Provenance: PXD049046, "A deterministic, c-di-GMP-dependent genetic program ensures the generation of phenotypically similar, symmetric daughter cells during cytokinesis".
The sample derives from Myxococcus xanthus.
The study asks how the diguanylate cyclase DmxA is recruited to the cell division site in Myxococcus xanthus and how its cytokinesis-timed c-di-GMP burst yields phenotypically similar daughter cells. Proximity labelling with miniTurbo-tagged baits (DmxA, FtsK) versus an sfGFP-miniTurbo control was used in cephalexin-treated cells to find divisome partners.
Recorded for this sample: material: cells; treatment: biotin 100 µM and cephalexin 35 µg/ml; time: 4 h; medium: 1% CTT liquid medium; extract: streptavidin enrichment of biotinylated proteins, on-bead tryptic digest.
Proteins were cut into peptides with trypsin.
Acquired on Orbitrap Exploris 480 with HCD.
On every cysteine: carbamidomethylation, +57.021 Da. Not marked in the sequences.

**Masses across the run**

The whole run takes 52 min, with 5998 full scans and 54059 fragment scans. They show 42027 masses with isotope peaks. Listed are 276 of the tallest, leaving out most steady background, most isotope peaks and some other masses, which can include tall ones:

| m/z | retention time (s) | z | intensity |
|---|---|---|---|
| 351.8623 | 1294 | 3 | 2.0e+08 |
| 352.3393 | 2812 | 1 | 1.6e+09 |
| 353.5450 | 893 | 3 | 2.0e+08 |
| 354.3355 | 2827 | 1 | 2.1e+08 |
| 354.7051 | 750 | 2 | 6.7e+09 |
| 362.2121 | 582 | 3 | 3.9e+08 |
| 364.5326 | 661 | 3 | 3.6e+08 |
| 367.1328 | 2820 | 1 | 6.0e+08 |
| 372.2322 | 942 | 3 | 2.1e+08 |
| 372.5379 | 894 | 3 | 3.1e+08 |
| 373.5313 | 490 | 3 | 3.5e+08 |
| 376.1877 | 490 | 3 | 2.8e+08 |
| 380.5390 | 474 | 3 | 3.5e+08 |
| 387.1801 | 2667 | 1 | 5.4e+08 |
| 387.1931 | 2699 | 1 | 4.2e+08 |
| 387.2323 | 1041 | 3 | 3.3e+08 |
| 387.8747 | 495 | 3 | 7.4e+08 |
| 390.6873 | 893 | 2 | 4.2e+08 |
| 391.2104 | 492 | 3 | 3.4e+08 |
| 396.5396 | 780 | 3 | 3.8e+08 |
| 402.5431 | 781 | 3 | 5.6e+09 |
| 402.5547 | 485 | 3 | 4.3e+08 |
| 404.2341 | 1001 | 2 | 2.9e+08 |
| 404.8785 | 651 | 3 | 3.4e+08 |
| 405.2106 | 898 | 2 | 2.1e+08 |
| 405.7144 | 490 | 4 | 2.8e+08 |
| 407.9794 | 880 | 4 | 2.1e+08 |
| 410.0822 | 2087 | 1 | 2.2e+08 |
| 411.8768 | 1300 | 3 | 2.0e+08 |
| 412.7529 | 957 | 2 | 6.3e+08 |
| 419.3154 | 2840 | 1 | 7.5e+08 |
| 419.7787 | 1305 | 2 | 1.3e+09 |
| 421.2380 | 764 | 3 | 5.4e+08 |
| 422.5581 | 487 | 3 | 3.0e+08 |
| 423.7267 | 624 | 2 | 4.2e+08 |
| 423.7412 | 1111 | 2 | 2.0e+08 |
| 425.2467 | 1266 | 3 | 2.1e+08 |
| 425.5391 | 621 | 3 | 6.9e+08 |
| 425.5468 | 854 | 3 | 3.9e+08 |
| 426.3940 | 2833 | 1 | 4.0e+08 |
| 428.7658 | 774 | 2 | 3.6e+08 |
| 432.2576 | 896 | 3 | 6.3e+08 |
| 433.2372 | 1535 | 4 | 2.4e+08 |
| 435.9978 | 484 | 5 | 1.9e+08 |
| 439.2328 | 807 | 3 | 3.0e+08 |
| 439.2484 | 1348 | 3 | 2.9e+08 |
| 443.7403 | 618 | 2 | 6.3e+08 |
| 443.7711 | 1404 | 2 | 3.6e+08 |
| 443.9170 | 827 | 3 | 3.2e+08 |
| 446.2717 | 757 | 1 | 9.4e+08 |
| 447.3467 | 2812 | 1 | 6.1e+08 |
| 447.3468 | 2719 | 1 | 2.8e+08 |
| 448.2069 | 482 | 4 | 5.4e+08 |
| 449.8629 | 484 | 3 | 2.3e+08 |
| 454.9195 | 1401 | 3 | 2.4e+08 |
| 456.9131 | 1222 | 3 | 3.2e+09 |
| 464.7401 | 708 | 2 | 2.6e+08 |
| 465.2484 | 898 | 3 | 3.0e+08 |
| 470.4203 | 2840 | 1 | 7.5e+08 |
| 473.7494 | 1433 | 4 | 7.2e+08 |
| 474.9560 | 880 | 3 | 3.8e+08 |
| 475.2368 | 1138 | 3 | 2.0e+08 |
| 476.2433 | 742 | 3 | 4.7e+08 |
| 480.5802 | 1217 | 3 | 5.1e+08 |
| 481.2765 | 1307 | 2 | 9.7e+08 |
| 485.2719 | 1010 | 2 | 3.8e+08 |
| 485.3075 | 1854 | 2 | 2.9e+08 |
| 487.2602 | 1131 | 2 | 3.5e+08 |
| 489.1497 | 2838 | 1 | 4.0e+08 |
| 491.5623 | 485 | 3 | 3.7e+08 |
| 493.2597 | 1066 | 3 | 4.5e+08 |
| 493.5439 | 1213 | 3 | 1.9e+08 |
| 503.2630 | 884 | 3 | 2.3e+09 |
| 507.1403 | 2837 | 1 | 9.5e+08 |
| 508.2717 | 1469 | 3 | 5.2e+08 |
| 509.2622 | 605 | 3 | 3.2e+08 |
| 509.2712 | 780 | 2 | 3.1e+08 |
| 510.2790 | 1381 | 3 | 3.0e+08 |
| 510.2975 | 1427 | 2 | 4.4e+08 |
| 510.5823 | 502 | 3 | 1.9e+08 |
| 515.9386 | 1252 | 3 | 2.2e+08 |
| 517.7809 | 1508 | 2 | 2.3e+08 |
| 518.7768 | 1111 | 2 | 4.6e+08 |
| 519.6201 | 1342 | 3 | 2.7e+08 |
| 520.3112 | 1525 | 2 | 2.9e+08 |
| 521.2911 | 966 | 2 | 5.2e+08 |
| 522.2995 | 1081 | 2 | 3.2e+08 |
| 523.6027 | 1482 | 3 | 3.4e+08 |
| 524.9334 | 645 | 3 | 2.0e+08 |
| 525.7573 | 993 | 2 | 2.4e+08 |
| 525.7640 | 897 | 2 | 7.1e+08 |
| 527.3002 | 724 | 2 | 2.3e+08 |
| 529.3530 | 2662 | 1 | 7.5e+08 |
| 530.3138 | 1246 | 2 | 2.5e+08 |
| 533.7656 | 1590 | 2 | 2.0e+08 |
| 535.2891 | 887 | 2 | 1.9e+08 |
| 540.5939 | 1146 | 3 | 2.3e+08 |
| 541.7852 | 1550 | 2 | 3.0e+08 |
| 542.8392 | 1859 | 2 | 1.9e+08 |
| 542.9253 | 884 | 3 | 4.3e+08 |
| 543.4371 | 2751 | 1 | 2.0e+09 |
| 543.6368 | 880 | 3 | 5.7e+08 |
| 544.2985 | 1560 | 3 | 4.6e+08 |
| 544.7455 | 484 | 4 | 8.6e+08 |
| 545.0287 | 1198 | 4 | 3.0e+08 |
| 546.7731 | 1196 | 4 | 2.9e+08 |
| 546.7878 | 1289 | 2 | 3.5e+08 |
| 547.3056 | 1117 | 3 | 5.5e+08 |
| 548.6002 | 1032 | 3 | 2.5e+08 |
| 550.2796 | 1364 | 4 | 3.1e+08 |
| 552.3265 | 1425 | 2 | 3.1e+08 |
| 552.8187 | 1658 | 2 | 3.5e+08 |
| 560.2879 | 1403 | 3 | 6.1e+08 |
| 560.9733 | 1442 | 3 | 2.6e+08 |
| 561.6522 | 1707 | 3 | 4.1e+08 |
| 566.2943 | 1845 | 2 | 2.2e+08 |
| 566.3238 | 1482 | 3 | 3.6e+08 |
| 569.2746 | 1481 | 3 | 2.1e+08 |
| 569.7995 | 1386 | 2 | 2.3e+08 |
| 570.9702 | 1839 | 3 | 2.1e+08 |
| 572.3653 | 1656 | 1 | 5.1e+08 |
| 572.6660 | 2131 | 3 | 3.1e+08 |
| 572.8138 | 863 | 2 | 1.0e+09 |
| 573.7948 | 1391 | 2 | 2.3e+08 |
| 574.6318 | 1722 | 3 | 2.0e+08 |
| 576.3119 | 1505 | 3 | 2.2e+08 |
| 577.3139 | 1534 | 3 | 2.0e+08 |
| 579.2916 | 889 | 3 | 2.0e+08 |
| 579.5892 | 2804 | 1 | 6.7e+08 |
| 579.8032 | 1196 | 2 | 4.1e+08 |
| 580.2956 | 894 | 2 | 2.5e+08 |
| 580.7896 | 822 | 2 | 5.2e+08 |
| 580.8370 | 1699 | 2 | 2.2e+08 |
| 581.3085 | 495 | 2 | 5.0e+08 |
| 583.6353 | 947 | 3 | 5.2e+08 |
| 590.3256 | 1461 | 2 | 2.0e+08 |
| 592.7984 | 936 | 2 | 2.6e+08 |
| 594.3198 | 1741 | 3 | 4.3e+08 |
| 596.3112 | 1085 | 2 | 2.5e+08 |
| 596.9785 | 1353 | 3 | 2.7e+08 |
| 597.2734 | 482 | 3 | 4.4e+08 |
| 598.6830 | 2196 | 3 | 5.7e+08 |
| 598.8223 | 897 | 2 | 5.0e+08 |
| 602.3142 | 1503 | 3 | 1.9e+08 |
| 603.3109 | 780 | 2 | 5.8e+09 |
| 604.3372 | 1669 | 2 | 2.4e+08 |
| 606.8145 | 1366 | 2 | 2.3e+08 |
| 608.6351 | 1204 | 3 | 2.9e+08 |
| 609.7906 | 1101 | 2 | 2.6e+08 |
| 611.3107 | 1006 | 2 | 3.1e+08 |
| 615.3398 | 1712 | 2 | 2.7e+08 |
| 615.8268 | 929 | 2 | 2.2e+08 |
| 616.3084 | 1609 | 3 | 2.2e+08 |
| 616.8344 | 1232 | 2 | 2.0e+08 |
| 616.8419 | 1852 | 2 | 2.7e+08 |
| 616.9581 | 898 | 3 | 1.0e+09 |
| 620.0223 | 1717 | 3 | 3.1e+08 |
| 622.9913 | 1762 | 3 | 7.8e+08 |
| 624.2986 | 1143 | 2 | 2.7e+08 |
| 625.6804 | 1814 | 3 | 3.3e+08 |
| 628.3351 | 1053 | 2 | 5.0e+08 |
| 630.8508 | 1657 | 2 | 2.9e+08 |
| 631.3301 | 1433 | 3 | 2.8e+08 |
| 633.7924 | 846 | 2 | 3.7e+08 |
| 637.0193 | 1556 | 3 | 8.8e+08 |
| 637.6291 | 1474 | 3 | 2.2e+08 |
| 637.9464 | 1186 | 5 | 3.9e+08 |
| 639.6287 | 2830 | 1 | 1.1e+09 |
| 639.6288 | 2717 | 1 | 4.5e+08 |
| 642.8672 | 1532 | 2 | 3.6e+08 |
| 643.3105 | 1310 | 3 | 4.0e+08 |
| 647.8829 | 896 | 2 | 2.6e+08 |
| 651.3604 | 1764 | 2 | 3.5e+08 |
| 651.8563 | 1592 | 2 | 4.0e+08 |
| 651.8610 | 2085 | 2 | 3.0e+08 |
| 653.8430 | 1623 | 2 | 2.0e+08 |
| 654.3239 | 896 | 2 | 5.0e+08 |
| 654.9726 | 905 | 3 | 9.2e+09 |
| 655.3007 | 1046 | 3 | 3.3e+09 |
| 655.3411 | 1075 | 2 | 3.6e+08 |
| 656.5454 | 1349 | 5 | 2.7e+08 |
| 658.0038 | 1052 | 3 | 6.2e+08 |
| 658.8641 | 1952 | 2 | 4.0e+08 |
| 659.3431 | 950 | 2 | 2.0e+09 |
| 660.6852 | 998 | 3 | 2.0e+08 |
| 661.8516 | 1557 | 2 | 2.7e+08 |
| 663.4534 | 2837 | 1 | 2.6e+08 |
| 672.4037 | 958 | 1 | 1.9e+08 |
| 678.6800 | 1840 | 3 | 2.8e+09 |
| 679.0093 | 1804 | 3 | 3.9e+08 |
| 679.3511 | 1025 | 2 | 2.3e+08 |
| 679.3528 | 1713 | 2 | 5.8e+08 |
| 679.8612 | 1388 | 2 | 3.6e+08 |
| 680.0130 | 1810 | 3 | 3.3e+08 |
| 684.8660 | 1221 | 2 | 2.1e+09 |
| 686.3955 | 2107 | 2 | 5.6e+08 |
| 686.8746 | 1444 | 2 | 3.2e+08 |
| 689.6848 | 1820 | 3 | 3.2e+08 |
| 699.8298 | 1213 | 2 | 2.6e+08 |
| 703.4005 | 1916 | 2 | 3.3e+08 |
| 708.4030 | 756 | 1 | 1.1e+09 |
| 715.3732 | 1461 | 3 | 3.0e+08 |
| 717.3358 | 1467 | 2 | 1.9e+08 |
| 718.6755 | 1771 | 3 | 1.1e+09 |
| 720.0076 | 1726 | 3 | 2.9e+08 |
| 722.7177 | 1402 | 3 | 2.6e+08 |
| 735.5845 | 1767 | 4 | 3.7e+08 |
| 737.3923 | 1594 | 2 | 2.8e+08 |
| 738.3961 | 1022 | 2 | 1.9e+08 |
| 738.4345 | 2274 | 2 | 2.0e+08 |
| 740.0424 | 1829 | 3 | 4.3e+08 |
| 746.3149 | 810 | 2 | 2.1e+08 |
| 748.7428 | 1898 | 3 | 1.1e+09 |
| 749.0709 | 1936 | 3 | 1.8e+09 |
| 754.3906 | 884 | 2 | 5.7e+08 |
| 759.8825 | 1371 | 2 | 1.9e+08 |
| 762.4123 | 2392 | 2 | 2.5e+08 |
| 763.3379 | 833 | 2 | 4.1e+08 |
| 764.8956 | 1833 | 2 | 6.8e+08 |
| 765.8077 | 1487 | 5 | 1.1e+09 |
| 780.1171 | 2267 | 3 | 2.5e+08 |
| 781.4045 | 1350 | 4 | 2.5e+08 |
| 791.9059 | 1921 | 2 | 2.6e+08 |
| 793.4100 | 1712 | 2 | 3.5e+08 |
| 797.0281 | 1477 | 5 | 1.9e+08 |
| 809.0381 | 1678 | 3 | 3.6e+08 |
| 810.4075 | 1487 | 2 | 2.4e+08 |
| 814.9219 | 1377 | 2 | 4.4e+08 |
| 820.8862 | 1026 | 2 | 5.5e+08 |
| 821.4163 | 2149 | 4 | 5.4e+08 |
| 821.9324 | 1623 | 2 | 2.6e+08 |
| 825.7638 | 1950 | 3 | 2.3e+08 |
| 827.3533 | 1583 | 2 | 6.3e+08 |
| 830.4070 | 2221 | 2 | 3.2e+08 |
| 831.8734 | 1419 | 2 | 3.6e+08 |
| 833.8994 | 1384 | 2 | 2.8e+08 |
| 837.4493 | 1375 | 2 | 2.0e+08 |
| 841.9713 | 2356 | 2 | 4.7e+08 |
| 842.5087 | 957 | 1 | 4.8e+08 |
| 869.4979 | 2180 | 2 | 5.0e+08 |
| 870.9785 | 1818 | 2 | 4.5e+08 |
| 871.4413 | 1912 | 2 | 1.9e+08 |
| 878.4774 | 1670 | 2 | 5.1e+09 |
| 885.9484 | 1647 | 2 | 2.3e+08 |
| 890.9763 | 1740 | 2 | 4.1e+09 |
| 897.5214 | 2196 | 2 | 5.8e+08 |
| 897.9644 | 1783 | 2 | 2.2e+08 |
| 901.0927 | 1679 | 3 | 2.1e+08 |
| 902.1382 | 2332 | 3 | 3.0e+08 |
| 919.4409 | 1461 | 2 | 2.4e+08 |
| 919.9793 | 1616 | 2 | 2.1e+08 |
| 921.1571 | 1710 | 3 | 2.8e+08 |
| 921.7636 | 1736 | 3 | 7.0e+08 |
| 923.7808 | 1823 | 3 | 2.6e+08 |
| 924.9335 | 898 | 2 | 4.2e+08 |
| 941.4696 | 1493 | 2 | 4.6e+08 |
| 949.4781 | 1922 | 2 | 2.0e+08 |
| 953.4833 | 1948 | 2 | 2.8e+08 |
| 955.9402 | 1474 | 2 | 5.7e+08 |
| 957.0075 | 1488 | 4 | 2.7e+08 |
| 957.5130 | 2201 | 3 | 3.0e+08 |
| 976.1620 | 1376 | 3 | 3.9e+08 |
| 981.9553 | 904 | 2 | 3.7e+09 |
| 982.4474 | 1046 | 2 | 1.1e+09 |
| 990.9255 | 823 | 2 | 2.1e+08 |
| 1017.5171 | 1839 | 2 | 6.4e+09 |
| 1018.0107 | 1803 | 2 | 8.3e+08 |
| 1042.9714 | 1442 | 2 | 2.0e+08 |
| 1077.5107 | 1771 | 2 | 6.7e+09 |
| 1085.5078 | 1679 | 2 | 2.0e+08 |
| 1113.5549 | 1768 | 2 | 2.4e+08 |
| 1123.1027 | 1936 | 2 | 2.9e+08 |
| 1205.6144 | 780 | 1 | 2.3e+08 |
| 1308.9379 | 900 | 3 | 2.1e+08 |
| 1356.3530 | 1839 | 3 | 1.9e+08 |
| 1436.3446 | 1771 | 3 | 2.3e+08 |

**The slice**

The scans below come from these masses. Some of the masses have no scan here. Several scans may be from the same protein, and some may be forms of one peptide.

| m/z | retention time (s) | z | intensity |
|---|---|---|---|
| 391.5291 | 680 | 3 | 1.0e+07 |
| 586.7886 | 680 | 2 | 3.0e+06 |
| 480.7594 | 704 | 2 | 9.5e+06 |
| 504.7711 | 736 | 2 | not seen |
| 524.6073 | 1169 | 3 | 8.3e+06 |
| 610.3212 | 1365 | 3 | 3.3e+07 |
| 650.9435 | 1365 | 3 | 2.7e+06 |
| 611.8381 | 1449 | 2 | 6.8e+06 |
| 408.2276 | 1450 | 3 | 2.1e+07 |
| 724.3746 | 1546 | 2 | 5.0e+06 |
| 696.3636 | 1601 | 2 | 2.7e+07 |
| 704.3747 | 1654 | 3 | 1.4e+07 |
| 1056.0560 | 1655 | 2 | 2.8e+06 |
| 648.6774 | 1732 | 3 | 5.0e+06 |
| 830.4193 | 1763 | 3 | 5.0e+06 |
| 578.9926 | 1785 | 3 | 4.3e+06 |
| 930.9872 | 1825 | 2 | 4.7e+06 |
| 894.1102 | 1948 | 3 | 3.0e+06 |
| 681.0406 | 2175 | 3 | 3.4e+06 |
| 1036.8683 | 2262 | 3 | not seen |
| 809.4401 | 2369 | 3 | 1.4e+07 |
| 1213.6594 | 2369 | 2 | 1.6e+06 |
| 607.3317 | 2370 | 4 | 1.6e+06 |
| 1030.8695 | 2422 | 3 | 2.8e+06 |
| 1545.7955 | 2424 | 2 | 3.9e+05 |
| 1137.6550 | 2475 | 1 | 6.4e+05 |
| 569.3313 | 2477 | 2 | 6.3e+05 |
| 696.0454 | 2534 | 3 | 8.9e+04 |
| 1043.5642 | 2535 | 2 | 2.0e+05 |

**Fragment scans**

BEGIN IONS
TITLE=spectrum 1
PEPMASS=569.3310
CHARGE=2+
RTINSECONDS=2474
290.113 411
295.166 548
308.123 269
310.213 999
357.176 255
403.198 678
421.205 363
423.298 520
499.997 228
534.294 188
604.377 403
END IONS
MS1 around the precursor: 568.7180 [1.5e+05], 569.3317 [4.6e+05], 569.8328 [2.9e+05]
Marked peaks: 295.166 -> y2, 604.377 -> y5, 308.123 -> b3, 421.205 -> b4, 534.294 -> b5, 290.113 -> b3-H2O, 403.198 -> b4-H2O, 310.213 -> int PLV, 423.298 -> int IPLV
Suggested sequence: GYSIIPLVLY [90%]
Source protein: SsrA-binding protein (smpB, Q1DAN7)

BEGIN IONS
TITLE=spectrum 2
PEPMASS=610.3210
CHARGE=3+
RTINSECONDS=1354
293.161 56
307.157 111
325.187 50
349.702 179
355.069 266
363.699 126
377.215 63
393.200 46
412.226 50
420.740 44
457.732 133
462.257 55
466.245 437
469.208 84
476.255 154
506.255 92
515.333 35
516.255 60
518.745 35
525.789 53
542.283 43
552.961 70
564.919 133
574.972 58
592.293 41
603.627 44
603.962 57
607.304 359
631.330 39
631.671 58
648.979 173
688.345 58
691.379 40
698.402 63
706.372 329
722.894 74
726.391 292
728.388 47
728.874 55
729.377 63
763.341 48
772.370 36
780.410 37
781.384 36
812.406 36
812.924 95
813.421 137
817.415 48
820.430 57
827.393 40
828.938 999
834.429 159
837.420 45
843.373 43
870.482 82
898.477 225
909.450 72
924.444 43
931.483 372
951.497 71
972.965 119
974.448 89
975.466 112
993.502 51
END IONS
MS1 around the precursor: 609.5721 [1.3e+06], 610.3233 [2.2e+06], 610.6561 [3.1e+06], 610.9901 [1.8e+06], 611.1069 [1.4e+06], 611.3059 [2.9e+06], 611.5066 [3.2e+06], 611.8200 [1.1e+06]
Marked peaks: 377.215 -> y3, 506.255 -> y4, 607.304 -> y5, 706.372 -> y6, 834.429 -> y7, 931.483 -> y8, 466.245 -> y8++, 722.894 -> y12++, 780.410 -> y13++, 828.938 -> y14++, 552.961 -> y14+++, 688.345 -> b6, 393.200 -> b7++, 898.477 -> b8, 457.732 -> y8-NH3++, 820.430 -> y14-NH3++, 870.482 -> a8, 325.187 -> int PQV, 516.255 -> int PDRF, 726.391 -> int PDRFPL
Suggested sequence: ATPDRFPLPQVTETTR [99%]
Source protein: Lipoyl synthase (lipA, A0AAE6G1D2)

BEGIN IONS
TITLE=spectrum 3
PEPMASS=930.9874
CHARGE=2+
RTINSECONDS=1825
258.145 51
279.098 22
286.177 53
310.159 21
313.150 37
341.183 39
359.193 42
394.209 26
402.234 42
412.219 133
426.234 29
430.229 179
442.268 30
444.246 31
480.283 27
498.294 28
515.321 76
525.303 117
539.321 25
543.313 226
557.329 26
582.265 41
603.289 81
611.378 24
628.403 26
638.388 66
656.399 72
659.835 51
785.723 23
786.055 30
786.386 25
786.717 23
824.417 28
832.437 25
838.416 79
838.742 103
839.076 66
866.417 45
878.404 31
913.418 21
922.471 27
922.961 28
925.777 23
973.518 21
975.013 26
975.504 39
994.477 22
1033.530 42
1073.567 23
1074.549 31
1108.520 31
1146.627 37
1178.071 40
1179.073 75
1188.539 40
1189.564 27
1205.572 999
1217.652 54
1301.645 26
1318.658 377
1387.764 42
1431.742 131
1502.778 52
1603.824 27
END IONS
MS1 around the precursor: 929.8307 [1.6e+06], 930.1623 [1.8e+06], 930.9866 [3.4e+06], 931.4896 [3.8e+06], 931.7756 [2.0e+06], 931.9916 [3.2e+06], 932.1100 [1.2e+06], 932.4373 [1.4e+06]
Marked peaks: 582.265 -> y4, 866.417 -> y7, 994.477 -> y8, 1108.520 -> y9, 1205.572 -> y10, 603.289 -> y10++, 1318.658 -> y11, 659.835 -> y11++, 1431.742 -> y12, 1502.778 -> y13, 1603.824 -> y14, 258.145 -> b3, 359.193 -> b4, 430.229 -> b5, 543.313 -> b6, 656.399 -> b7, 1188.539 -> y10-NH3, 341.183 -> b4-H2O, 412.219 -> b5-H2O, 525.303 -> b6-H2O, 638.388 -> b7-H2O, 402.234 -> a5, 515.321 -> a6, 628.403 -> a7, 922.471 -> precursor-NH3++, 286.177 -> int TAI
Suggested sequence: TGVTAILPNQGNIFMER [99%]
Source protein: D-aminopeptidase (dmpA, Q1D4Z9)

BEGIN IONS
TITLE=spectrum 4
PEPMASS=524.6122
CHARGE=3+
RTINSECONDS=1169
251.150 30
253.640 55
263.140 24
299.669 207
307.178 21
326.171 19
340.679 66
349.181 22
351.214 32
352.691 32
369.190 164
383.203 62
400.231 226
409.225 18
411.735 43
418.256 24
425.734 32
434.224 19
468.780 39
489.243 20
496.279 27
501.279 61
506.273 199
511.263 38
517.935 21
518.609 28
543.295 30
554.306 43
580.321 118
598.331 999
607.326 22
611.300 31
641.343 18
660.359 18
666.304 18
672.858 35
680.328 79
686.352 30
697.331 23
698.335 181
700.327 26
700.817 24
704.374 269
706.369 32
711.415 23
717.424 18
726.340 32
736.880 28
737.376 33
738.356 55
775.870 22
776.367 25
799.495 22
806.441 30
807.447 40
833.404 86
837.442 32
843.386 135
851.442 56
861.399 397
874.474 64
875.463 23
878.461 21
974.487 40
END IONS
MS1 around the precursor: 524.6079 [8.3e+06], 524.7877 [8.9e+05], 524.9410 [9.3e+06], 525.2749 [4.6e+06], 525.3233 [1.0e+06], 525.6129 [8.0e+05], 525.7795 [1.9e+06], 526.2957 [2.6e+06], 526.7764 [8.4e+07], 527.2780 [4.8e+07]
Marked peaks: 506.273 -> y4, 253.640 -> y4++, 607.326 -> y5, 704.374 -> y6, 352.691 -> y6++, 874.474 -> y8, 672.858 -> y12++, 489.243 -> y4-NH3, 400.231 -> y7-H2O++, 543.295 -> b5-H2O, 340.679 -> b6-H2O++, 737.376 -> b7-H2O, 738.356 -> b7-NH3, 369.190 -> b7-H2O++, 851.442 -> b8-NH3, 425.734 -> b8-H2O++, 518.609 -> precursor-H2O+++
Suggested sequence: QVYVAHGIPTPAYR [90%]
Source protein: D-alanine--D-alanine ligase (ddl, Q1D0T3)

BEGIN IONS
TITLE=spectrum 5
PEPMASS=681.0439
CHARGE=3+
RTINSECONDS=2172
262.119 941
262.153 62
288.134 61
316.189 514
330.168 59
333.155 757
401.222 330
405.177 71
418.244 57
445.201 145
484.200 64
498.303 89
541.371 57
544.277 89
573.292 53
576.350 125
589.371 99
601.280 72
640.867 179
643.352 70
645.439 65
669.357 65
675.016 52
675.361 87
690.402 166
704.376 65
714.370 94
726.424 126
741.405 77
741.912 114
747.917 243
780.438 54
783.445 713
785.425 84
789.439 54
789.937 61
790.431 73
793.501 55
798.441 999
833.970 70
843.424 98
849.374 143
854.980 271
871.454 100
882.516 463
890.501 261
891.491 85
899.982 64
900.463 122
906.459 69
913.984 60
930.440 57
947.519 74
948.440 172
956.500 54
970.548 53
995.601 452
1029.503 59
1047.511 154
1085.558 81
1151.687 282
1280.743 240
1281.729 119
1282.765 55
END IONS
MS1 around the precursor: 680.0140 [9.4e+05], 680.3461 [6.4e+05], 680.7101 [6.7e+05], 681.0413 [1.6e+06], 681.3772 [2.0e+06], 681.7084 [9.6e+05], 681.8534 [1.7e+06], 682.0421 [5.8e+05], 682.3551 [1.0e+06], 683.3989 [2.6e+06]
Marked peaks: 589.371 -> y5, 726.424 -> y6, 783.445 -> y7, 882.516 -> y8, 995.601 -> y9, 498.303 -> y9++, 1151.687 -> y11, 576.350 -> y11++, 1280.743 -> y12, 640.867 -> y12++, 690.402 -> y13++, 747.917 -> y14++, 798.441 -> y15++, 854.980 -> y16++, 890.501 -> y17++, 947.519 -> y18++, 262.119 -> b2, 333.155 -> b3, 789.439 -> y15-H2O++, 675.361 -> precursor-NH3+++, 330.168 -> int ITD, 789.937 -> y15-H2O++ 13C, 790.431 -> y15-H2O++ 13C2
Suggested sequence: FNAITDVEGVLVGHSTLIR [99%]
Source protein: D-aminopeptidase (dmpA, Q1D4Z9)

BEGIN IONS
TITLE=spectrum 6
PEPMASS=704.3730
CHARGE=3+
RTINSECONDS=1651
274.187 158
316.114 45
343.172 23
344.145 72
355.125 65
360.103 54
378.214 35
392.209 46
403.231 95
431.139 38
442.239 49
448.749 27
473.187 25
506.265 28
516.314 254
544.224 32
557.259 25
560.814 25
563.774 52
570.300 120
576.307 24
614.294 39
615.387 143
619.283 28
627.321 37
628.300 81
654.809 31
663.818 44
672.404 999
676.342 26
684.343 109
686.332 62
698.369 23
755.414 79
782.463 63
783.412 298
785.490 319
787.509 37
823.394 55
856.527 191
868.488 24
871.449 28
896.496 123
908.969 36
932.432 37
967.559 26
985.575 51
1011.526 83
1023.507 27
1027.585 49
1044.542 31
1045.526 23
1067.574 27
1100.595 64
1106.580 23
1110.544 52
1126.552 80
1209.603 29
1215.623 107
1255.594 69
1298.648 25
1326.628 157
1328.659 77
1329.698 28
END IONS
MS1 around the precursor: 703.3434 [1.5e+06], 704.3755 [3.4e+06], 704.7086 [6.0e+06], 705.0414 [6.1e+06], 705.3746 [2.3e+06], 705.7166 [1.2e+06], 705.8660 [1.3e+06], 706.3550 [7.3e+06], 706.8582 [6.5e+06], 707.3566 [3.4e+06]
Marked peaks: 274.187 -> y2, 403.231 -> y3, 516.314 -> y4, 615.387 -> y5, 672.404 -> y6, 785.490 -> y7, 856.527 -> y8, 985.575 -> y9, 1100.595 -> y10, 1215.623 -> y11, 343.172 -> b3, 442.239 -> b4, 570.300 -> b5, 627.321 -> b6, 684.343 -> b7, 783.412 -> b8, 392.209 -> b8++, 896.496 -> b9, 448.749 -> b9++, 1011.526 -> b10, 506.265 -> b10++, 1126.552 -> b11, 563.774 -> b11++, 1255.594 -> b12, 628.300 -> b12++, 1326.628 -> b13, 663.818 -> b13++, 967.559 -> y9-H2O, 654.809 -> b13-H2O++, 755.414 -> a8, 698.369 -> precursor-H2O+++, 316.114 -> int DEA, 344.145 -> int LDD, 360.103 -> int DDE, 431.139 -> int DDEA, 473.187 -> int LDDE
Suggested sequence: GREVQGGVLDDEALGVIEVR [99%]
Source protein: D-alanine--D-alanine ligase (ddl, Q1D0T3)

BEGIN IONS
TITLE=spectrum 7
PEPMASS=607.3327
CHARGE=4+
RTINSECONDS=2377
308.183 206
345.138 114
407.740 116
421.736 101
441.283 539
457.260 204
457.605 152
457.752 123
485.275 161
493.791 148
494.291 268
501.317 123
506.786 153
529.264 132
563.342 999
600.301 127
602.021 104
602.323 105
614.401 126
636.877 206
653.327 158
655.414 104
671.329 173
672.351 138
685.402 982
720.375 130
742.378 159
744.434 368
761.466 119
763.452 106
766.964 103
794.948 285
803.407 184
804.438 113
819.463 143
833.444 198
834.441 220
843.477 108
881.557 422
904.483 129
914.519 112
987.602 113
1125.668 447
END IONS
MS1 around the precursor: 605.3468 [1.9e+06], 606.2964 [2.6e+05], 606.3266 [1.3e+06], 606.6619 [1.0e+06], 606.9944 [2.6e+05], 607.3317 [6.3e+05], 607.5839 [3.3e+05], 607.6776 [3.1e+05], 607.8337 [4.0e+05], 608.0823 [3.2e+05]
Marked peaks: 881.557 -> y8, 441.283 -> y8++, 1125.668 -> y10, 563.342 -> y10++, 636.877 -> y11++, 685.402 -> y12++, 345.138 -> b4, 529.264 -> b6, 600.301 -> b7, 671.329 -> b8, 742.378 -> b9, 653.327 -> b8-H2O
Suggested sequence: DAASALAAADSLPFPFPVVVKPSR [90%]
Source protein: D-alanine--D-alanine ligase (ddl, Q1D0T3)

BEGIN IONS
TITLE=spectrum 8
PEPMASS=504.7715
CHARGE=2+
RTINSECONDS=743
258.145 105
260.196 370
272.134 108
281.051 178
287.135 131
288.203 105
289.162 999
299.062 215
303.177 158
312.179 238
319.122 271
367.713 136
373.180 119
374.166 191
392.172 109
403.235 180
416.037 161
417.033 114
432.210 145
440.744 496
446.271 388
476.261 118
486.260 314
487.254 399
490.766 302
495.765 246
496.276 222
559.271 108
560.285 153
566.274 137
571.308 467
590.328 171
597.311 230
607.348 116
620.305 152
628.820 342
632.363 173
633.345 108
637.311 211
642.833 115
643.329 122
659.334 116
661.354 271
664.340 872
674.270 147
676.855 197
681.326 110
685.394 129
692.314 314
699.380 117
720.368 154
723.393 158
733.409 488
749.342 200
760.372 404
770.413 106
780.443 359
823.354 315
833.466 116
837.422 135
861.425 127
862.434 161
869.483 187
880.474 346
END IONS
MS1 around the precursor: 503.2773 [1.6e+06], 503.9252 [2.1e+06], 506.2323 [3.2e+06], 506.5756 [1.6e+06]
Marked peaks: 260.196 -> y2, 632.363 -> y5, 733.409 -> y6, 880.474 -> y7, 440.744 -> y7++, 476.261 -> y8++, 620.305 -> b6, 749.342 -> b7, 862.434 -> b8, 486.260 -> y4-H2O, 495.765 -> precursor-H2O++
Suggested sequence: GAFTKDELK [99%]
Source protein: D-alanine--D-alanine ligase (ddl, Q1D0T3)

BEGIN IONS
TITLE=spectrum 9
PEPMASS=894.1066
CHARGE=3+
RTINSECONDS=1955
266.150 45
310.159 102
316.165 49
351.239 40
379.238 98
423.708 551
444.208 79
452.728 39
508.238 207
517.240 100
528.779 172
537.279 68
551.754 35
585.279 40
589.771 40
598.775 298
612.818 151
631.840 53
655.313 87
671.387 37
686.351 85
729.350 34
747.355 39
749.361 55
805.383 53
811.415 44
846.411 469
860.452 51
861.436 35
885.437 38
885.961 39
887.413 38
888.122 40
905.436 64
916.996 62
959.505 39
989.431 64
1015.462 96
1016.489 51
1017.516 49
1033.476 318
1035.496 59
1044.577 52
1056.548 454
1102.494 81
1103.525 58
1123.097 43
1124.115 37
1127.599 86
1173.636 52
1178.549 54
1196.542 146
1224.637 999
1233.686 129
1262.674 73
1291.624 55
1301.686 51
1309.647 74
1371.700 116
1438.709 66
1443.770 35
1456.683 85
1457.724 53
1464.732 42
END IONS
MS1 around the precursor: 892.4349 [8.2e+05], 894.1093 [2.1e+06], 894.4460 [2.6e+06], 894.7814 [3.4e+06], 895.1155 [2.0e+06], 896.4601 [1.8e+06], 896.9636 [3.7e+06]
Marked peaks: 537.279 -> y4, 749.361 -> y6, 846.411 -> y7, 423.708 -> y7++, 959.505 -> y8, 1056.548 -> y9, 528.779 -> y9++, 1127.599 -> y10, 1224.637 -> y11, 612.818 -> y11++, 1371.700 -> y12, 686.351 -> y12++, 747.355 -> b5, 905.436 -> b7, 1033.476 -> b8, 517.240 -> b8++, 1196.542 -> b9, 598.775 -> b9++, 1309.647 -> b10, 655.313 -> b10++, 1456.683 -> b11, 861.436 -> b14++, 729.350 -> b5-H2O, 887.413 -> b7-H2O, 444.208 -> b7-H2O++, 1015.462 -> b8-H2O, 508.238 -> b8-H2O++, 1178.549 -> b9-H2O, 589.771 -> b9-H2O++, 1291.624 -> b10-H2O, 1438.709 -> b11-H2O, 888.122 -> precursor-H2O+++, 266.150 -> int PAP, 316.165 -> int FPA
Suggested sequence: YK[Biotin]AGTGTQYLFPAPLPPDQYAR [50%]
Source protein: D-alanine--D-alanine ligase (ddl, Q1D0T3), if the peptide is right

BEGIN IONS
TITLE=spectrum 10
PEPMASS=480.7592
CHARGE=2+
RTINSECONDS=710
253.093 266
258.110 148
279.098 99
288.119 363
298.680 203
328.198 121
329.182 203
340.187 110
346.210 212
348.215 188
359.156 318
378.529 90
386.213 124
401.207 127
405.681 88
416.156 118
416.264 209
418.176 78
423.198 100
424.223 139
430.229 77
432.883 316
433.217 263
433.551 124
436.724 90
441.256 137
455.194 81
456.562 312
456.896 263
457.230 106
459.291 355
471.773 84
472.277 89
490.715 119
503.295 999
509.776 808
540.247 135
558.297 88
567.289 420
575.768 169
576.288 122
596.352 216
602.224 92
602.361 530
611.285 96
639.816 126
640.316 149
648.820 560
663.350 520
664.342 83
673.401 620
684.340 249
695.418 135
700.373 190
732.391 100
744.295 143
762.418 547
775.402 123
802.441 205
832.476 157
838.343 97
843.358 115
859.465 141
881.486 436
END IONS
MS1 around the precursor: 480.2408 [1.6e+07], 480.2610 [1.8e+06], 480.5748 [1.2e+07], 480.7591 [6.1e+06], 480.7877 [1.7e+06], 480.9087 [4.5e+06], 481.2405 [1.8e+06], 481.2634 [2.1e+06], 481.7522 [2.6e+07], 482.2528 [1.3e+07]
Marked peaks: 416.264 -> y4, 503.295 -> y5, 602.361 -> y6, 673.401 -> y7, 802.441 -> y8, 859.465 -> y9, 430.229 -> y9++, 288.119 -> b3, 359.156 -> b4, 328.198 -> y7-H2O++, 258.110 -> int GEA, 329.182 -> int SGAL
Suggested sequence: TGEAVSGALR [99%]
Source protein: D-alanine--D-alanine ligase (ddl, Q1D0T3)
Probable co-eluting peptide: AAYDHGEVHLQAK/3 at m/z 480.24, with 346.210 -> y3, 459.291 -> y4, 596.352 -> y5, 695.418 -> y6, 744.295 -> b7, 843.358 -> b8, 881.486 -> y8

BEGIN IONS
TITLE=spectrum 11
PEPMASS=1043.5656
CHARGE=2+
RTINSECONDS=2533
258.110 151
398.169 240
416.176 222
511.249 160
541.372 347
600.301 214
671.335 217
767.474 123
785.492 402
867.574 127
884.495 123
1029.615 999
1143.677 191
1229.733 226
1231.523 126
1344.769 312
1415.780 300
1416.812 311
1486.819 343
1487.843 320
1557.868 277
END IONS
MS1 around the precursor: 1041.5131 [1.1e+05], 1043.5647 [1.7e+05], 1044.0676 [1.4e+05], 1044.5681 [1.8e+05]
Against scan 7, the neutral mass is about 340.19 Da lighter. The peaks in common include scan 7's b7 and b8. Moved by the same mass: scan 7's y8 to 541.372 (y5 here), y10 to 785.492 (y7 here).
Marked peaks: 541.372 -> y5, 785.492 -> y7, 1029.615 -> y9, 1229.733 -> y11, 1344.769 -> y12, 1415.780 -> y13, 1486.819 -> y14, 1557.868 -> y15, 258.110 -> b3, 416.176 -> b5, 600.301 -> b7, 671.335 -> b8, 398.169 -> b5-H2O, 511.249 -> b6-H2O
Suggested sequence: DAASALAAADSLPFPFPVVVK [99%]
Source protein: D-alanine--D-alanine ligase (ddl, Q1D0T3)

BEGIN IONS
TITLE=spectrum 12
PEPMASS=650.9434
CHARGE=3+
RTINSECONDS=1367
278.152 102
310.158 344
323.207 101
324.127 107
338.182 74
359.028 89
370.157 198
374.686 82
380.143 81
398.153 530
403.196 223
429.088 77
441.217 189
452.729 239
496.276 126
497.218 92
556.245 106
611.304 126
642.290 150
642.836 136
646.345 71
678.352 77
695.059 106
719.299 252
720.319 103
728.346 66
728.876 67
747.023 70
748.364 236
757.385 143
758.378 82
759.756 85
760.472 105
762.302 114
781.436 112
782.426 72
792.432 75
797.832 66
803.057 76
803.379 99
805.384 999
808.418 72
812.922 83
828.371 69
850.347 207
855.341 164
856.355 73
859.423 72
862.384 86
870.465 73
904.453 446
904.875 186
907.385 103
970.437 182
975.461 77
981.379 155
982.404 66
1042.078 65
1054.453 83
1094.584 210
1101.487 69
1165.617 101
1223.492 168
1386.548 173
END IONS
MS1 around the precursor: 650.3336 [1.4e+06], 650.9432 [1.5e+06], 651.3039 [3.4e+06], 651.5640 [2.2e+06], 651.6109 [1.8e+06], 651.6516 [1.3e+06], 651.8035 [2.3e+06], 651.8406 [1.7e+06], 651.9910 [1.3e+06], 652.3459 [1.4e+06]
Marked peaks: 278.152 -> y2, 441.217 -> y3, 556.245 -> y4, 719.299 -> y5, 850.347 -> y6, 981.379 -> y7, 1223.492 -> y10, 1386.548 -> y11, 762.302 -> y12++, 797.832 -> y13++, 855.341 -> y14++, 904.875 -> y15++, 728.346 -> b7, 970.437 -> b10, 1101.487 -> b11, 324.127 -> int DAH
Suggested sequence: AAVDAHYGGQMMYDYMK [99%]
Source protein: Peptidase, M4 (Thermolysin) family (MXAN_2754, Q1D8Q2)

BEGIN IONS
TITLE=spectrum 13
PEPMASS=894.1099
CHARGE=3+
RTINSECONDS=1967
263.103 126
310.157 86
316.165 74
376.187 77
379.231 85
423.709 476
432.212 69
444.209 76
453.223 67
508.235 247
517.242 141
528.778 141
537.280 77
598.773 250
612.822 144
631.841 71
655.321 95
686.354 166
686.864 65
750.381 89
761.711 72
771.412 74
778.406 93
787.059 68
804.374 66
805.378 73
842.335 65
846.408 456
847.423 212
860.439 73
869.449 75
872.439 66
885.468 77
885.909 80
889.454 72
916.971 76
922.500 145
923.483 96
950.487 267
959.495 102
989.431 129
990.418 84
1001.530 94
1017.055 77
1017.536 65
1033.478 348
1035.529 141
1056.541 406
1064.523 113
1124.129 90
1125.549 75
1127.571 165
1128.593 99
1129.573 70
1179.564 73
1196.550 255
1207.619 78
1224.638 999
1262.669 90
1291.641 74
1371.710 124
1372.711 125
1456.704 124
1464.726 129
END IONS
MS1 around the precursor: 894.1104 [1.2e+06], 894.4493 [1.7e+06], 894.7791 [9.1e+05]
Marked peaks: no assignments
Suggested sequence: unidentified

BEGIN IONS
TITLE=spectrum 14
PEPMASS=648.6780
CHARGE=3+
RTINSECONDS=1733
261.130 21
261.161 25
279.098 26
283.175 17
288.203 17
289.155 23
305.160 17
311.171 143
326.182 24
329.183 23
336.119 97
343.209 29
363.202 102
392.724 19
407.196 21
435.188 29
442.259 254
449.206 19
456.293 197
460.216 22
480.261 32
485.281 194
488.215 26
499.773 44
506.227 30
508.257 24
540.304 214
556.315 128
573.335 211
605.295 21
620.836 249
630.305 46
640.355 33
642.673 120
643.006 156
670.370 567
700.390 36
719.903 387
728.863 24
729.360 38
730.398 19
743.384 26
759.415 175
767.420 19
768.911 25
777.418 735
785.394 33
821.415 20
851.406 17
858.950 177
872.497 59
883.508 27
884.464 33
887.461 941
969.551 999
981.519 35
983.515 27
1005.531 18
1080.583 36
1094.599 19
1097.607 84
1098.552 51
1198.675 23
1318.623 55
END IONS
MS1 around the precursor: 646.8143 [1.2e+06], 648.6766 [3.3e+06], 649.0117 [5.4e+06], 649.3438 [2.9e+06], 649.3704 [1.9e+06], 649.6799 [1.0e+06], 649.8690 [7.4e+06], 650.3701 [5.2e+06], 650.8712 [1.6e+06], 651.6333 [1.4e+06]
Marked peaks: 343.209 -> y3, 456.293 -> y4, 392.724 -> y7++, 883.508 -> y8, 442.259 -> y8++, 499.773 -> y9++, 556.315 -> y10++, 620.836 -> y11++, 670.370 -> y12++, 719.903 -> y13++, 777.418 -> y14++, 858.950 -> y15++, 887.461 -> y16++, 506.227 -> b5, 605.295 -> b6, 326.182 -> y3-NH3, 767.420 -> y7-NH3, 981.519 -> y9-NH3, 1094.599 -> y10-NH3, 768.911 -> y14-NH3++, 488.215 -> b5-H2O, 642.673 -> precursor-H2O+++, 643.006 -> precursor-NH3+++, 279.098 -> int YD, 336.119 -> int GYD, 435.188 -> int GYDV, 449.206 -> int LGYD
Suggested sequence: GLGYDVVEIDVGRDLPAR [99%]
Source protein: D-alanine--D-alanine ligase (ddl, Q1D0T3)
Probable co-eluting peptide: VTQPLWGEVLR/2 at m/z 649.37, with 288.203 -> y2, 329.183 -> b3, 573.335 -> y5, 759.415 -> y6, 872.497 -> y7, 969.551 -> y8, 1097.607 -> y9

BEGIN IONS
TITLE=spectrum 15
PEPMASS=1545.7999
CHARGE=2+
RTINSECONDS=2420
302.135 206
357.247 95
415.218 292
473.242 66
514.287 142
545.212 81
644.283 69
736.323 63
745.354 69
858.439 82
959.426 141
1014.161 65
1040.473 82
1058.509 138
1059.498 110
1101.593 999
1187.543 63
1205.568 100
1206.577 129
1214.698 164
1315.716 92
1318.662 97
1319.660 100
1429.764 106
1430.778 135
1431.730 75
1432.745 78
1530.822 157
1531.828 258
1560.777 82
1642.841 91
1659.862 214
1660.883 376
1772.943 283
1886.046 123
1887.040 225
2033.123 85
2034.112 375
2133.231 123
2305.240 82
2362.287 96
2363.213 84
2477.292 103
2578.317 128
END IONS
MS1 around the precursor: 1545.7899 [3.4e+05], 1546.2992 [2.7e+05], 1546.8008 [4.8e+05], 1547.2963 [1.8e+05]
Marked peaks: 357.247 -> y3, 1101.593 -> y11, 1214.698 -> y12, 1315.716 -> y13, 1429.764 -> y14, 1530.822 -> y15, 1659.862 -> y16, 1772.943 -> y17, 1886.046 -> y18, 2033.123 -> y19, 302.135 -> b3, 415.218 -> b4, 514.287 -> b5, 959.426 -> b10, 1058.509 -> b11, 1205.568 -> b12, 1318.662 -> b13, 1431.730 -> b14, 1560.777 -> b15, 1642.841 -> y16-NH3, 1040.473 -> b11-H2O, 1187.543 -> b12-H2O, 1206.577 -> b12 13C, 1319.660 -> b13 13C, 1430.778 -> y14 13C, 1432.745 -> b14 13C, 1531.828 -> y15 13C, 1887.040 -> y18 13C
Suggested sequence: SDVIVTDGGDVFLLETNTLPGMTASSLLPK [90%]
Source protein: D-alanine--D-alanine ligase (ddl, Q1D0T3)

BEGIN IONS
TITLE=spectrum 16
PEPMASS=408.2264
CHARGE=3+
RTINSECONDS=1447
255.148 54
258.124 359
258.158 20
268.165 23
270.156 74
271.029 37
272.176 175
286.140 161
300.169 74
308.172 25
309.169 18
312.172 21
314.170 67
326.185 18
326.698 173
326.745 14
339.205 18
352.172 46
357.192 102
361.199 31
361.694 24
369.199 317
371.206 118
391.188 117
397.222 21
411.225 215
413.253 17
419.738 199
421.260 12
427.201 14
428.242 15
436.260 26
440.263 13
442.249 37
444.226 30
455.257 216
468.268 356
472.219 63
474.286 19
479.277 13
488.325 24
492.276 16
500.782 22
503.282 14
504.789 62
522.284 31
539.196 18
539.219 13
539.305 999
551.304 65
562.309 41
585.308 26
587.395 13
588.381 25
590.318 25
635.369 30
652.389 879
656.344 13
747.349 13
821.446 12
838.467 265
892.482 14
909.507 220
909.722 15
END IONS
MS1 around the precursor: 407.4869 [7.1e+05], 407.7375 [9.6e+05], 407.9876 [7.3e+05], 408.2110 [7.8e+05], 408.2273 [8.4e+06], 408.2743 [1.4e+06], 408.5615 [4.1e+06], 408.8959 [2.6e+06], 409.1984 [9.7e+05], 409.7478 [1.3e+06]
Marked peaks: 369.199 -> y3, 468.268 -> y4, 539.305 -> y5, 270.156 -> y5++, 652.389 -> y6, 326.698 -> y6++, 838.467 -> y7, 419.738 -> y7++, 909.507 -> y8, 455.257 -> y8++, 504.789 -> y9++, 562.309 -> y10++, 314.170 -> b3, 352.172 -> y3-NH3, 522.284 -> y5-NH3, 635.369 -> y6-NH3, 821.446 -> y7-NH3, 411.225 -> y7-NH3++, 892.482 -> y8-NH3, 258.124 -> int AW, 272.176 -> int WL-CO, 286.140 -> int DVA, 300.169 -> int WL, 308.172 -> int AVH, 357.192 -> int VAW, 371.206 -> int AWL, 472.219 -> int DVAW
Suggested sequence: VDVAWLAVHGR [99%]
Source protein: D-alanine--D-alanine ligase (ddl, Q1D0T3)

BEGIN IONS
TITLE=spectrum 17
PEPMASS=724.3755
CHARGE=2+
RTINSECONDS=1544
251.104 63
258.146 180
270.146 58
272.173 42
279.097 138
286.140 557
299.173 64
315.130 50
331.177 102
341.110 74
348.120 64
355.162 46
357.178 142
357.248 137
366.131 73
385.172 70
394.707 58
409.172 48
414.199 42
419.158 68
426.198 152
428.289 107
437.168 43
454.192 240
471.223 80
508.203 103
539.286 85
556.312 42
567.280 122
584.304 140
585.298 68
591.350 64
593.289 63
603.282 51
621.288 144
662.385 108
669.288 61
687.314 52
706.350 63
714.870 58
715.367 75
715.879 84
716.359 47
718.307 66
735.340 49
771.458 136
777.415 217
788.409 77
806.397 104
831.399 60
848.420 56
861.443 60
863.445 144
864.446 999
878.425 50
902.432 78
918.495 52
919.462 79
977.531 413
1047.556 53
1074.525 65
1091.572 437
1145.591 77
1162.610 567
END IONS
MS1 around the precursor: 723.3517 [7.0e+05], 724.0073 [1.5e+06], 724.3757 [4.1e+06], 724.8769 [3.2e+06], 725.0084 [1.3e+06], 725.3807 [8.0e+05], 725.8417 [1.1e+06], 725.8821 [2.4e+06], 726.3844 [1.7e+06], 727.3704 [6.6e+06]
Marked peaks: 357.248 -> y3, 428.289 -> y4, 591.350 -> y5, 662.385 -> y6, 777.415 -> y7, 864.446 -> y8, 977.531 -> y9, 1091.572 -> y10, 1162.610 -> y11, 286.140 -> b3, 357.178 -> b4, 471.223 -> b5, 584.304 -> b6, 1145.591 -> y11-NH3, 454.192 -> b5-NH3, 567.280 -> b6-NH3, 258.146 -> a3, 556.312 -> a6, 715.367 -> precursor-H2O++, 299.173 -> int IAN, 437.168 -> int SDAY
Suggested sequence: DGIANLSDAYALPK [99%]
Source protein: SsrA-binding protein (smpB, Q1DAN7)

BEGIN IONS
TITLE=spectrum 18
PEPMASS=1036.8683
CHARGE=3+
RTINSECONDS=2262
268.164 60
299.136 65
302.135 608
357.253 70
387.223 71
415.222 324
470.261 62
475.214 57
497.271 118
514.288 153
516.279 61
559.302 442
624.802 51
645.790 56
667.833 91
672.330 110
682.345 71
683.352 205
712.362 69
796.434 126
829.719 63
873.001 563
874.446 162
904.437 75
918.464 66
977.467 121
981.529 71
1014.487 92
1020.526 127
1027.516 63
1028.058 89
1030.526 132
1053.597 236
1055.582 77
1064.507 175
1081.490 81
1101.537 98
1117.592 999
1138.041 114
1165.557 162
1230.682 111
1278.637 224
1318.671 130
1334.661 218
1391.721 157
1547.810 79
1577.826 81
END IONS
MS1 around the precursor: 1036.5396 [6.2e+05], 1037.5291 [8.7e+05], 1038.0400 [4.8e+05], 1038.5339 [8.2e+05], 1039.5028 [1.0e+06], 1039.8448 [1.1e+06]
Marked peaks: 357.253 -> y3, 1020.526 -> y10, 1117.592 -> y11, 559.302 -> y11++, 1230.682 -> y12, 302.135 -> b3, 415.222 -> b4, 514.288 -> b5, 1318.671 -> b13, 1053.597 -> y11-CH4SO, 712.362 -> b7-H2O, 387.223 -> a4, 1030.526 -> precursor-NH3+++, 268.164 -> int LPG
Suggested sequence: SDVIVTDGGDVFLLETNTLPGM[Oxidation]TASSLLPK picked at isotope +2 [75%] / SDVIVTDGGDVFLLETN[Deamidated]TLPGM[Oxidation]TASSLLPK picked at isotope +1 [10%]
The extra dalton could be deamidation or an isotope peak.
Source protein: D-alanine--D-alanine ligase (ddl, Q1D0T3)

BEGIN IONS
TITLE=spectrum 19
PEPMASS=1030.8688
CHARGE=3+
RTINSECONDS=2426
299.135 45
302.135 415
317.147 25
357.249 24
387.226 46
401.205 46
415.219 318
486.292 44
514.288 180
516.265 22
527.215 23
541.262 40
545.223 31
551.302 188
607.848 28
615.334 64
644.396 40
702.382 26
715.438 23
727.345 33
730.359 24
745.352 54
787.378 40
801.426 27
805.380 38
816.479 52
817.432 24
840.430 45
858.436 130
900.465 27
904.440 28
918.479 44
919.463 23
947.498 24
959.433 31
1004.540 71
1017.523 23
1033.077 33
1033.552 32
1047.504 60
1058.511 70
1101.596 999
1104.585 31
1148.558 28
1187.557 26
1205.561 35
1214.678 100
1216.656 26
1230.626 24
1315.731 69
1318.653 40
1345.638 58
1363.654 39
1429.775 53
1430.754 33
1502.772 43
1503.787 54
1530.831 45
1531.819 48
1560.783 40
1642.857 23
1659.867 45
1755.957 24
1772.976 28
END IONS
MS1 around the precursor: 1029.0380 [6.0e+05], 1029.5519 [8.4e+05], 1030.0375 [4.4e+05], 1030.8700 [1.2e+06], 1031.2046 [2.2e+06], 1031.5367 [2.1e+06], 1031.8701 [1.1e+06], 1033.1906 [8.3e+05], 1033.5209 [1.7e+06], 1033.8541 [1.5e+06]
Same neutral mass as scan 15, in a different charge state and at about the same time. Shared peaks include that scan's y3, y11, y12, y13, y14, y15, y16 and y17.
Marked peaks: 357.249 -> y3, 644.396 -> y6, 715.438 -> y7, 816.479 -> y8, 1004.540 -> y10, 1101.596 -> y11, 551.302 -> y11++, 1214.678 -> y12, 607.848 -> y12++, 1315.731 -> y13, 1429.775 -> y14, 1530.831 -> y15, 1659.867 -> y16, 1772.976 -> y17, 302.135 -> b3, 415.219 -> b4, 514.288 -> b5, 615.334 -> b6, 730.359 -> b7, 787.378 -> b8, 959.433 -> b10, 1058.511 -> b11, 1205.561 -> b12, 1318.653 -> b13, 1560.783 -> b15, 1642.857 -> y16-NH3, 1187.557 -> b12-H2O, 387.226 -> a4, 486.292 -> a5, 299.135 -> int TNT-H2O, 317.147 -> int TNT
Suggested sequence: SDVIVTDGGDVFLLETNTLPGMTASSLLPK [99%]
Source protein: D-alanine--D-alanine ligase (ddl, Q1D0T3)

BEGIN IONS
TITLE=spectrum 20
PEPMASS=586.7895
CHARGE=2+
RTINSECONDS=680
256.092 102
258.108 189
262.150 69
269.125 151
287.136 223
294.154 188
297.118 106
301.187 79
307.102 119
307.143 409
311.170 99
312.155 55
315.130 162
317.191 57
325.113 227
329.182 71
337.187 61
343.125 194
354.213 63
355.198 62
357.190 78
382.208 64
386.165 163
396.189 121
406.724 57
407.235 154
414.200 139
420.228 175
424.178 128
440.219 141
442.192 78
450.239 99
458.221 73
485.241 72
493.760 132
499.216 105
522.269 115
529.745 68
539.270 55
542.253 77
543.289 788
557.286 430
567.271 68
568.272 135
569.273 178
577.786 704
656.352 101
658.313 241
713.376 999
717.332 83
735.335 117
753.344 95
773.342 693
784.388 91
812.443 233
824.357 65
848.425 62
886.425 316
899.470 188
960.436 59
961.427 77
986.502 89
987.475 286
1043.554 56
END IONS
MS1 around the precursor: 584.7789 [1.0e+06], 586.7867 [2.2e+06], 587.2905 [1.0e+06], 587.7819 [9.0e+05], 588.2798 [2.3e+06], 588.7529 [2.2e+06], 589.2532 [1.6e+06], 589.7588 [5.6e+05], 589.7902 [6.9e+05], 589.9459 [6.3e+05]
Marked peaks: 307.143 -> y2, 420.228 -> y3, 557.286 -> y4, 656.352 -> y5, 713.376 -> y6, 357.190 -> y6++, 812.443 -> y7, 406.724 -> y7++, 899.470 -> y8, 450.239 -> y8++, 986.502 -> y9, 493.760 -> y9++, 522.269 -> y10++, 753.344 -> b8, 539.270 -> y4-H2O, 485.241 -> y9-NH3++, 256.092 -> b3-H2O, 343.125 -> b4-H2O, 442.192 -> b5-H2O, 499.216 -> b6-H2O, 735.335 -> b8-H2O, 848.425 -> b9-H2O, 577.786 -> precursor-H2O++, 294.154 -> int GVH
Suggested sequence: EGSSVGVHICK [99%]
Source protein: D-alanine--D-alanine ligase (ddl, Q1D0T3)
Probable co-eluting peptide: ANTLDDPEAAR/2 at m/z 586.78, with 287.136 -> b3, 317.191 -> y3, 543.289 -> y5, 658.313 -> y6, 773.342 -> y7, 886.425 -> y8, 987.475 -> y9

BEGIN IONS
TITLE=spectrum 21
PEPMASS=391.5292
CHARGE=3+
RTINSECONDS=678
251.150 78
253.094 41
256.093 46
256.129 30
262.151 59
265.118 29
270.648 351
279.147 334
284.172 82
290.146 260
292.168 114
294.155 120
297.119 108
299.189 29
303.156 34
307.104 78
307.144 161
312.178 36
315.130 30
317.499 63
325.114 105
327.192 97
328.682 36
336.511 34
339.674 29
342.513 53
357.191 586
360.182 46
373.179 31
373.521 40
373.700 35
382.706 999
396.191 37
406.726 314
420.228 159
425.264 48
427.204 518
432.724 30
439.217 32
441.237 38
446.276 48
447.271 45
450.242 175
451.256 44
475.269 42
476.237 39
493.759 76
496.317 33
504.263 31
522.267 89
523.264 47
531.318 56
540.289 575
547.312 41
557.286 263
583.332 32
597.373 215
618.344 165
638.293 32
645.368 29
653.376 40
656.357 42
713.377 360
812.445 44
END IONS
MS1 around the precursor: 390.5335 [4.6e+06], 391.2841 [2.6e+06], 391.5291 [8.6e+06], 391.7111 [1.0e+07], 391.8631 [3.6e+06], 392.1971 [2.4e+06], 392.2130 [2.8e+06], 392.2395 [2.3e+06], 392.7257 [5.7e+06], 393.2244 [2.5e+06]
Same neutral mass as scan 20, in a different charge state and at about the same time. Recurring here: that scan's y5, y6, y6++, y7, y7++, y8++, y9++ and y10++.
Marked peaks: 307.144 -> y2, 420.228 -> y3, 557.286 -> y4, 279.147 -> y4++, 656.357 -> y5, 328.682 -> y5++, 713.377 -> y6, 357.191 -> y6++, 812.445 -> y7, 406.726 -> y7++, 450.242 -> y8++, 493.759 -> y9++, 522.267 -> y10++, 441.237 -> y8-H2O++, 256.093 -> b3-H2O, 294.155 -> int GVH
Suggested sequence: EGSSVGVHICK [99%]
Source protein: D-alanine--D-alanine ligase (ddl, Q1D0T3)

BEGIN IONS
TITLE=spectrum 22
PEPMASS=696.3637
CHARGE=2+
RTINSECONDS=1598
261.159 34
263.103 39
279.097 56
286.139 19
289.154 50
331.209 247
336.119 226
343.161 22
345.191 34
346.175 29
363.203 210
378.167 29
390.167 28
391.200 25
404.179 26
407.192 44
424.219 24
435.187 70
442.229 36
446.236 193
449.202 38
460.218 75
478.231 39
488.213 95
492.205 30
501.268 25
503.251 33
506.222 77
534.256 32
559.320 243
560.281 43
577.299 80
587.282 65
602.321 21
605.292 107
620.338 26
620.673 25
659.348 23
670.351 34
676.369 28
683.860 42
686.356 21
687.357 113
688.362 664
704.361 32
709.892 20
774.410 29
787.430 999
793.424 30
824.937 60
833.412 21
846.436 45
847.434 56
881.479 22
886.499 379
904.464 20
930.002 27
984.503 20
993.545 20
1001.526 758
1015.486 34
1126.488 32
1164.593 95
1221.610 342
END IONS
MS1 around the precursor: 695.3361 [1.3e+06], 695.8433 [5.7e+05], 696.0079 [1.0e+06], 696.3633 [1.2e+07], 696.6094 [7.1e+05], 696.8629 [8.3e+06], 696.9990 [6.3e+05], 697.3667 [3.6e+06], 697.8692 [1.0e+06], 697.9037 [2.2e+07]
Against scan 14, this peptide measures about 552.30 Da lighter. Shared peaks include that scan's b5 and b6. Moved by the same mass, divided by the ion's charge: that scan's y8 to 331.209 (y3 here), y14++ to 501.268 (y9++ here).
Marked peaks: 331.209 -> y3, 446.236 -> y4, 559.320 -> y5, 688.362 -> y6, 787.430 -> y7, 886.499 -> y8, 1001.526 -> y9, 501.268 -> y9++, 1164.593 -> y10, 1221.610 -> y11, 391.200 -> b4, 506.222 -> b5, 605.292 -> b6, 704.361 -> b7, 670.351 -> y6-H2O, 984.503 -> y9-NH3, 488.213 -> b5-H2O, 587.282 -> b6-H2O, 686.356 -> b7-H2O, 363.203 -> a4, 478.231 -> a5, 577.299 -> a6, 676.369 -> a7, 687.357 -> precursor-H2O++, 279.097 -> int YD, 336.119 -> int GYD, 378.167 -> int YDV, 435.187 -> int GYDV, 449.202 -> int LGYD
Suggested sequence: GLGYDVVEIDVGR [99%]
Source protein: D-alanine--D-alanine ligase (ddl, Q1D0T3)

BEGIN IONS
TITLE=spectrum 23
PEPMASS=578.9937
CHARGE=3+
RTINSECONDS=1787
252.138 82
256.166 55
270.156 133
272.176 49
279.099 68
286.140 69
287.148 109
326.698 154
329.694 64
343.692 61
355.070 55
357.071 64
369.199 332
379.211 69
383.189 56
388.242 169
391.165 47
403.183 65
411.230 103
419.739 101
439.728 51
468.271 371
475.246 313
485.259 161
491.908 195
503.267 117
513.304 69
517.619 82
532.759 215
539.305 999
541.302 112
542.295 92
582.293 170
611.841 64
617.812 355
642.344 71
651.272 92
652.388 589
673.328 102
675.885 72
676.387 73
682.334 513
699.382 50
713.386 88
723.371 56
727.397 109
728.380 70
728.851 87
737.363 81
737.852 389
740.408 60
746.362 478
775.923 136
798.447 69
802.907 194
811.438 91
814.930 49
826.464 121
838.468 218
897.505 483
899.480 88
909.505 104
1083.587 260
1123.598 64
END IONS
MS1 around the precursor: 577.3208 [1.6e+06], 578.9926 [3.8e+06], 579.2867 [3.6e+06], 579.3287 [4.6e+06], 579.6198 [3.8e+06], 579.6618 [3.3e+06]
Compared with scan 16, this peptide measures about 512.30 Da heavier. Recurring here: that scan's y4, y5, y5++, y6, y6++, y7, y7++ and y8. Shifted by that mass: that scan's b3 to 826.464 (b8 here).
Marked peaks: 369.199 -> y3, 468.271 -> y4, 539.305 -> y5, 270.156 -> y5++, 652.388 -> y6, 326.698 -> y6++, 838.468 -> y7, 419.739 -> y7++, 909.505 -> y8, 1123.598 -> y10, 611.841 -> y11++, 675.885 -> y12++, 740.408 -> y13++, 775.923 -> y14++, 517.619 -> y14+++, 811.438 -> y15++, 541.302 -> y15+++, 256.166 -> b3, 513.304 -> b5, 727.397 -> b7, 826.464 -> b8, 897.505 -> b9, 1083.587 -> b10, 542.295 -> b10++, 286.140 -> int DVA, 676.387 -> y12++ 13C
Suggested sequence: LAAEKVDVAWLAVHGR [99%]
Source protein: D-alanine--D-alanine ligase (ddl, Q1D0T3)

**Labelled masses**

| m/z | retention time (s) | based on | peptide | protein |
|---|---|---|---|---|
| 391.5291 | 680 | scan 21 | EGSSVGVHICK | ddl |
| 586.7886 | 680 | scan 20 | EGSSVGVHICK | ddl |
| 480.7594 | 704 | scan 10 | TGEAVSGALR | ddl |
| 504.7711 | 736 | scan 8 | GAFTKDELK | ddl |
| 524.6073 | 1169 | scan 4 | QVYVAHGIPTPAYR | ddl |
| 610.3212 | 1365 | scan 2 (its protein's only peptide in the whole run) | ATPDRFPLPQVTETTR | lipA (rests on one peptide) |
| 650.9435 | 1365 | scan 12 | AAVDAHYGGQMMYDYMK | Peptidase, M4 (Thermolysin) family (Q1D8Q2) |
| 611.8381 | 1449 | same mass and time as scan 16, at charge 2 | VDVAWLAVHGR | ddl |
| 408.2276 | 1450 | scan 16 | VDVAWLAVHGR | ddl |
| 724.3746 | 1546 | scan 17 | DGIANLSDAYALPK | smpB |
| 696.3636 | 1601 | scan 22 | GLGYDVVEIDVGR | ddl |
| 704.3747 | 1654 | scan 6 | GREVQGGVLDDEALGVIEVR | ddl |
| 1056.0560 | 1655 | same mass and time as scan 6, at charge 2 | GREVQGGVLDDEALGVIEVR | ddl |
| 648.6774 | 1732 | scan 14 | GLGYDVVEIDVGRDLPAR | ddl |
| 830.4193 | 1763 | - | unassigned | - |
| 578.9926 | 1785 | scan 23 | LAAEKVDVAWLAVHGR | ddl |
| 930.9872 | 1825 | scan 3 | TGVTAILPNQGNIFMER | dmpA |
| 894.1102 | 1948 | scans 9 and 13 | YK[Biotin]AGTGTQYLFPAPLPPDQYAR (uncertain) | ddl, if the peptide is right |
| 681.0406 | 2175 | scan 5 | FNAITDVEGVLVGHSTLIR | dmpA |
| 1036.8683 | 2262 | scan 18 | SDVIVTDGGDVFLLETNTLPGM[Oxidation]TASSLLPK picked at isotope +2 (uncertain) | ddl |
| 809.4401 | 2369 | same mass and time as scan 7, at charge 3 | DAASALAAADSLPFPFPVVVKPSR | ddl |
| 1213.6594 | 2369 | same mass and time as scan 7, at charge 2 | DAASALAAADSLPFPFPVVVKPSR | ddl |
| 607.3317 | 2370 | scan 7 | DAASALAAADSLPFPFPVVVKPSR | ddl |
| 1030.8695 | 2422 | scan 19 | SDVIVTDGGDVFLLETNTLPGMTASSLLPK | ddl |
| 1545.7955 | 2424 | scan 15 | SDVIVTDGGDVFLLETNTLPGMTASSLLPK | ddl |
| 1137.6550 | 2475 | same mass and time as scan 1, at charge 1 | GYSIIPLVLY | smpB |
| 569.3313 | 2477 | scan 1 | GYSIIPLVLY | smpB |
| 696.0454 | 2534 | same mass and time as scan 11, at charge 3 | DAASALAAADSLPFPFPVVVK | ddl |
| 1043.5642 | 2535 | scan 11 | DAASALAAADSLPFPFPVVVK | ddl |

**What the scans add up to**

- Scans 1 and 17: 2 peptides of SsrA-binding protein (smpB, Q1DAN7). These scans cover residues 51-64 and 112-121 of its 162 residues.
- Scans 3 and 5: 2 peptides of D-aminopeptidase (dmpA, Q1D4Z9). These scans cover residues 29-47 and 61-77 of its 450 residues.
- Scans 4, 6, 7, 8, 10, 11, 14, 15, 16, 18, 19, 20, 21, 22 and 23: 12 peptides of D-alanine--D-alanine ligase (ddl, Q1D0T3). These scans cover residues 6-14, 35-78, 115-128, 132-166, 193-212 and 265-294 of its 318 residues. Scan 9 may belong here too.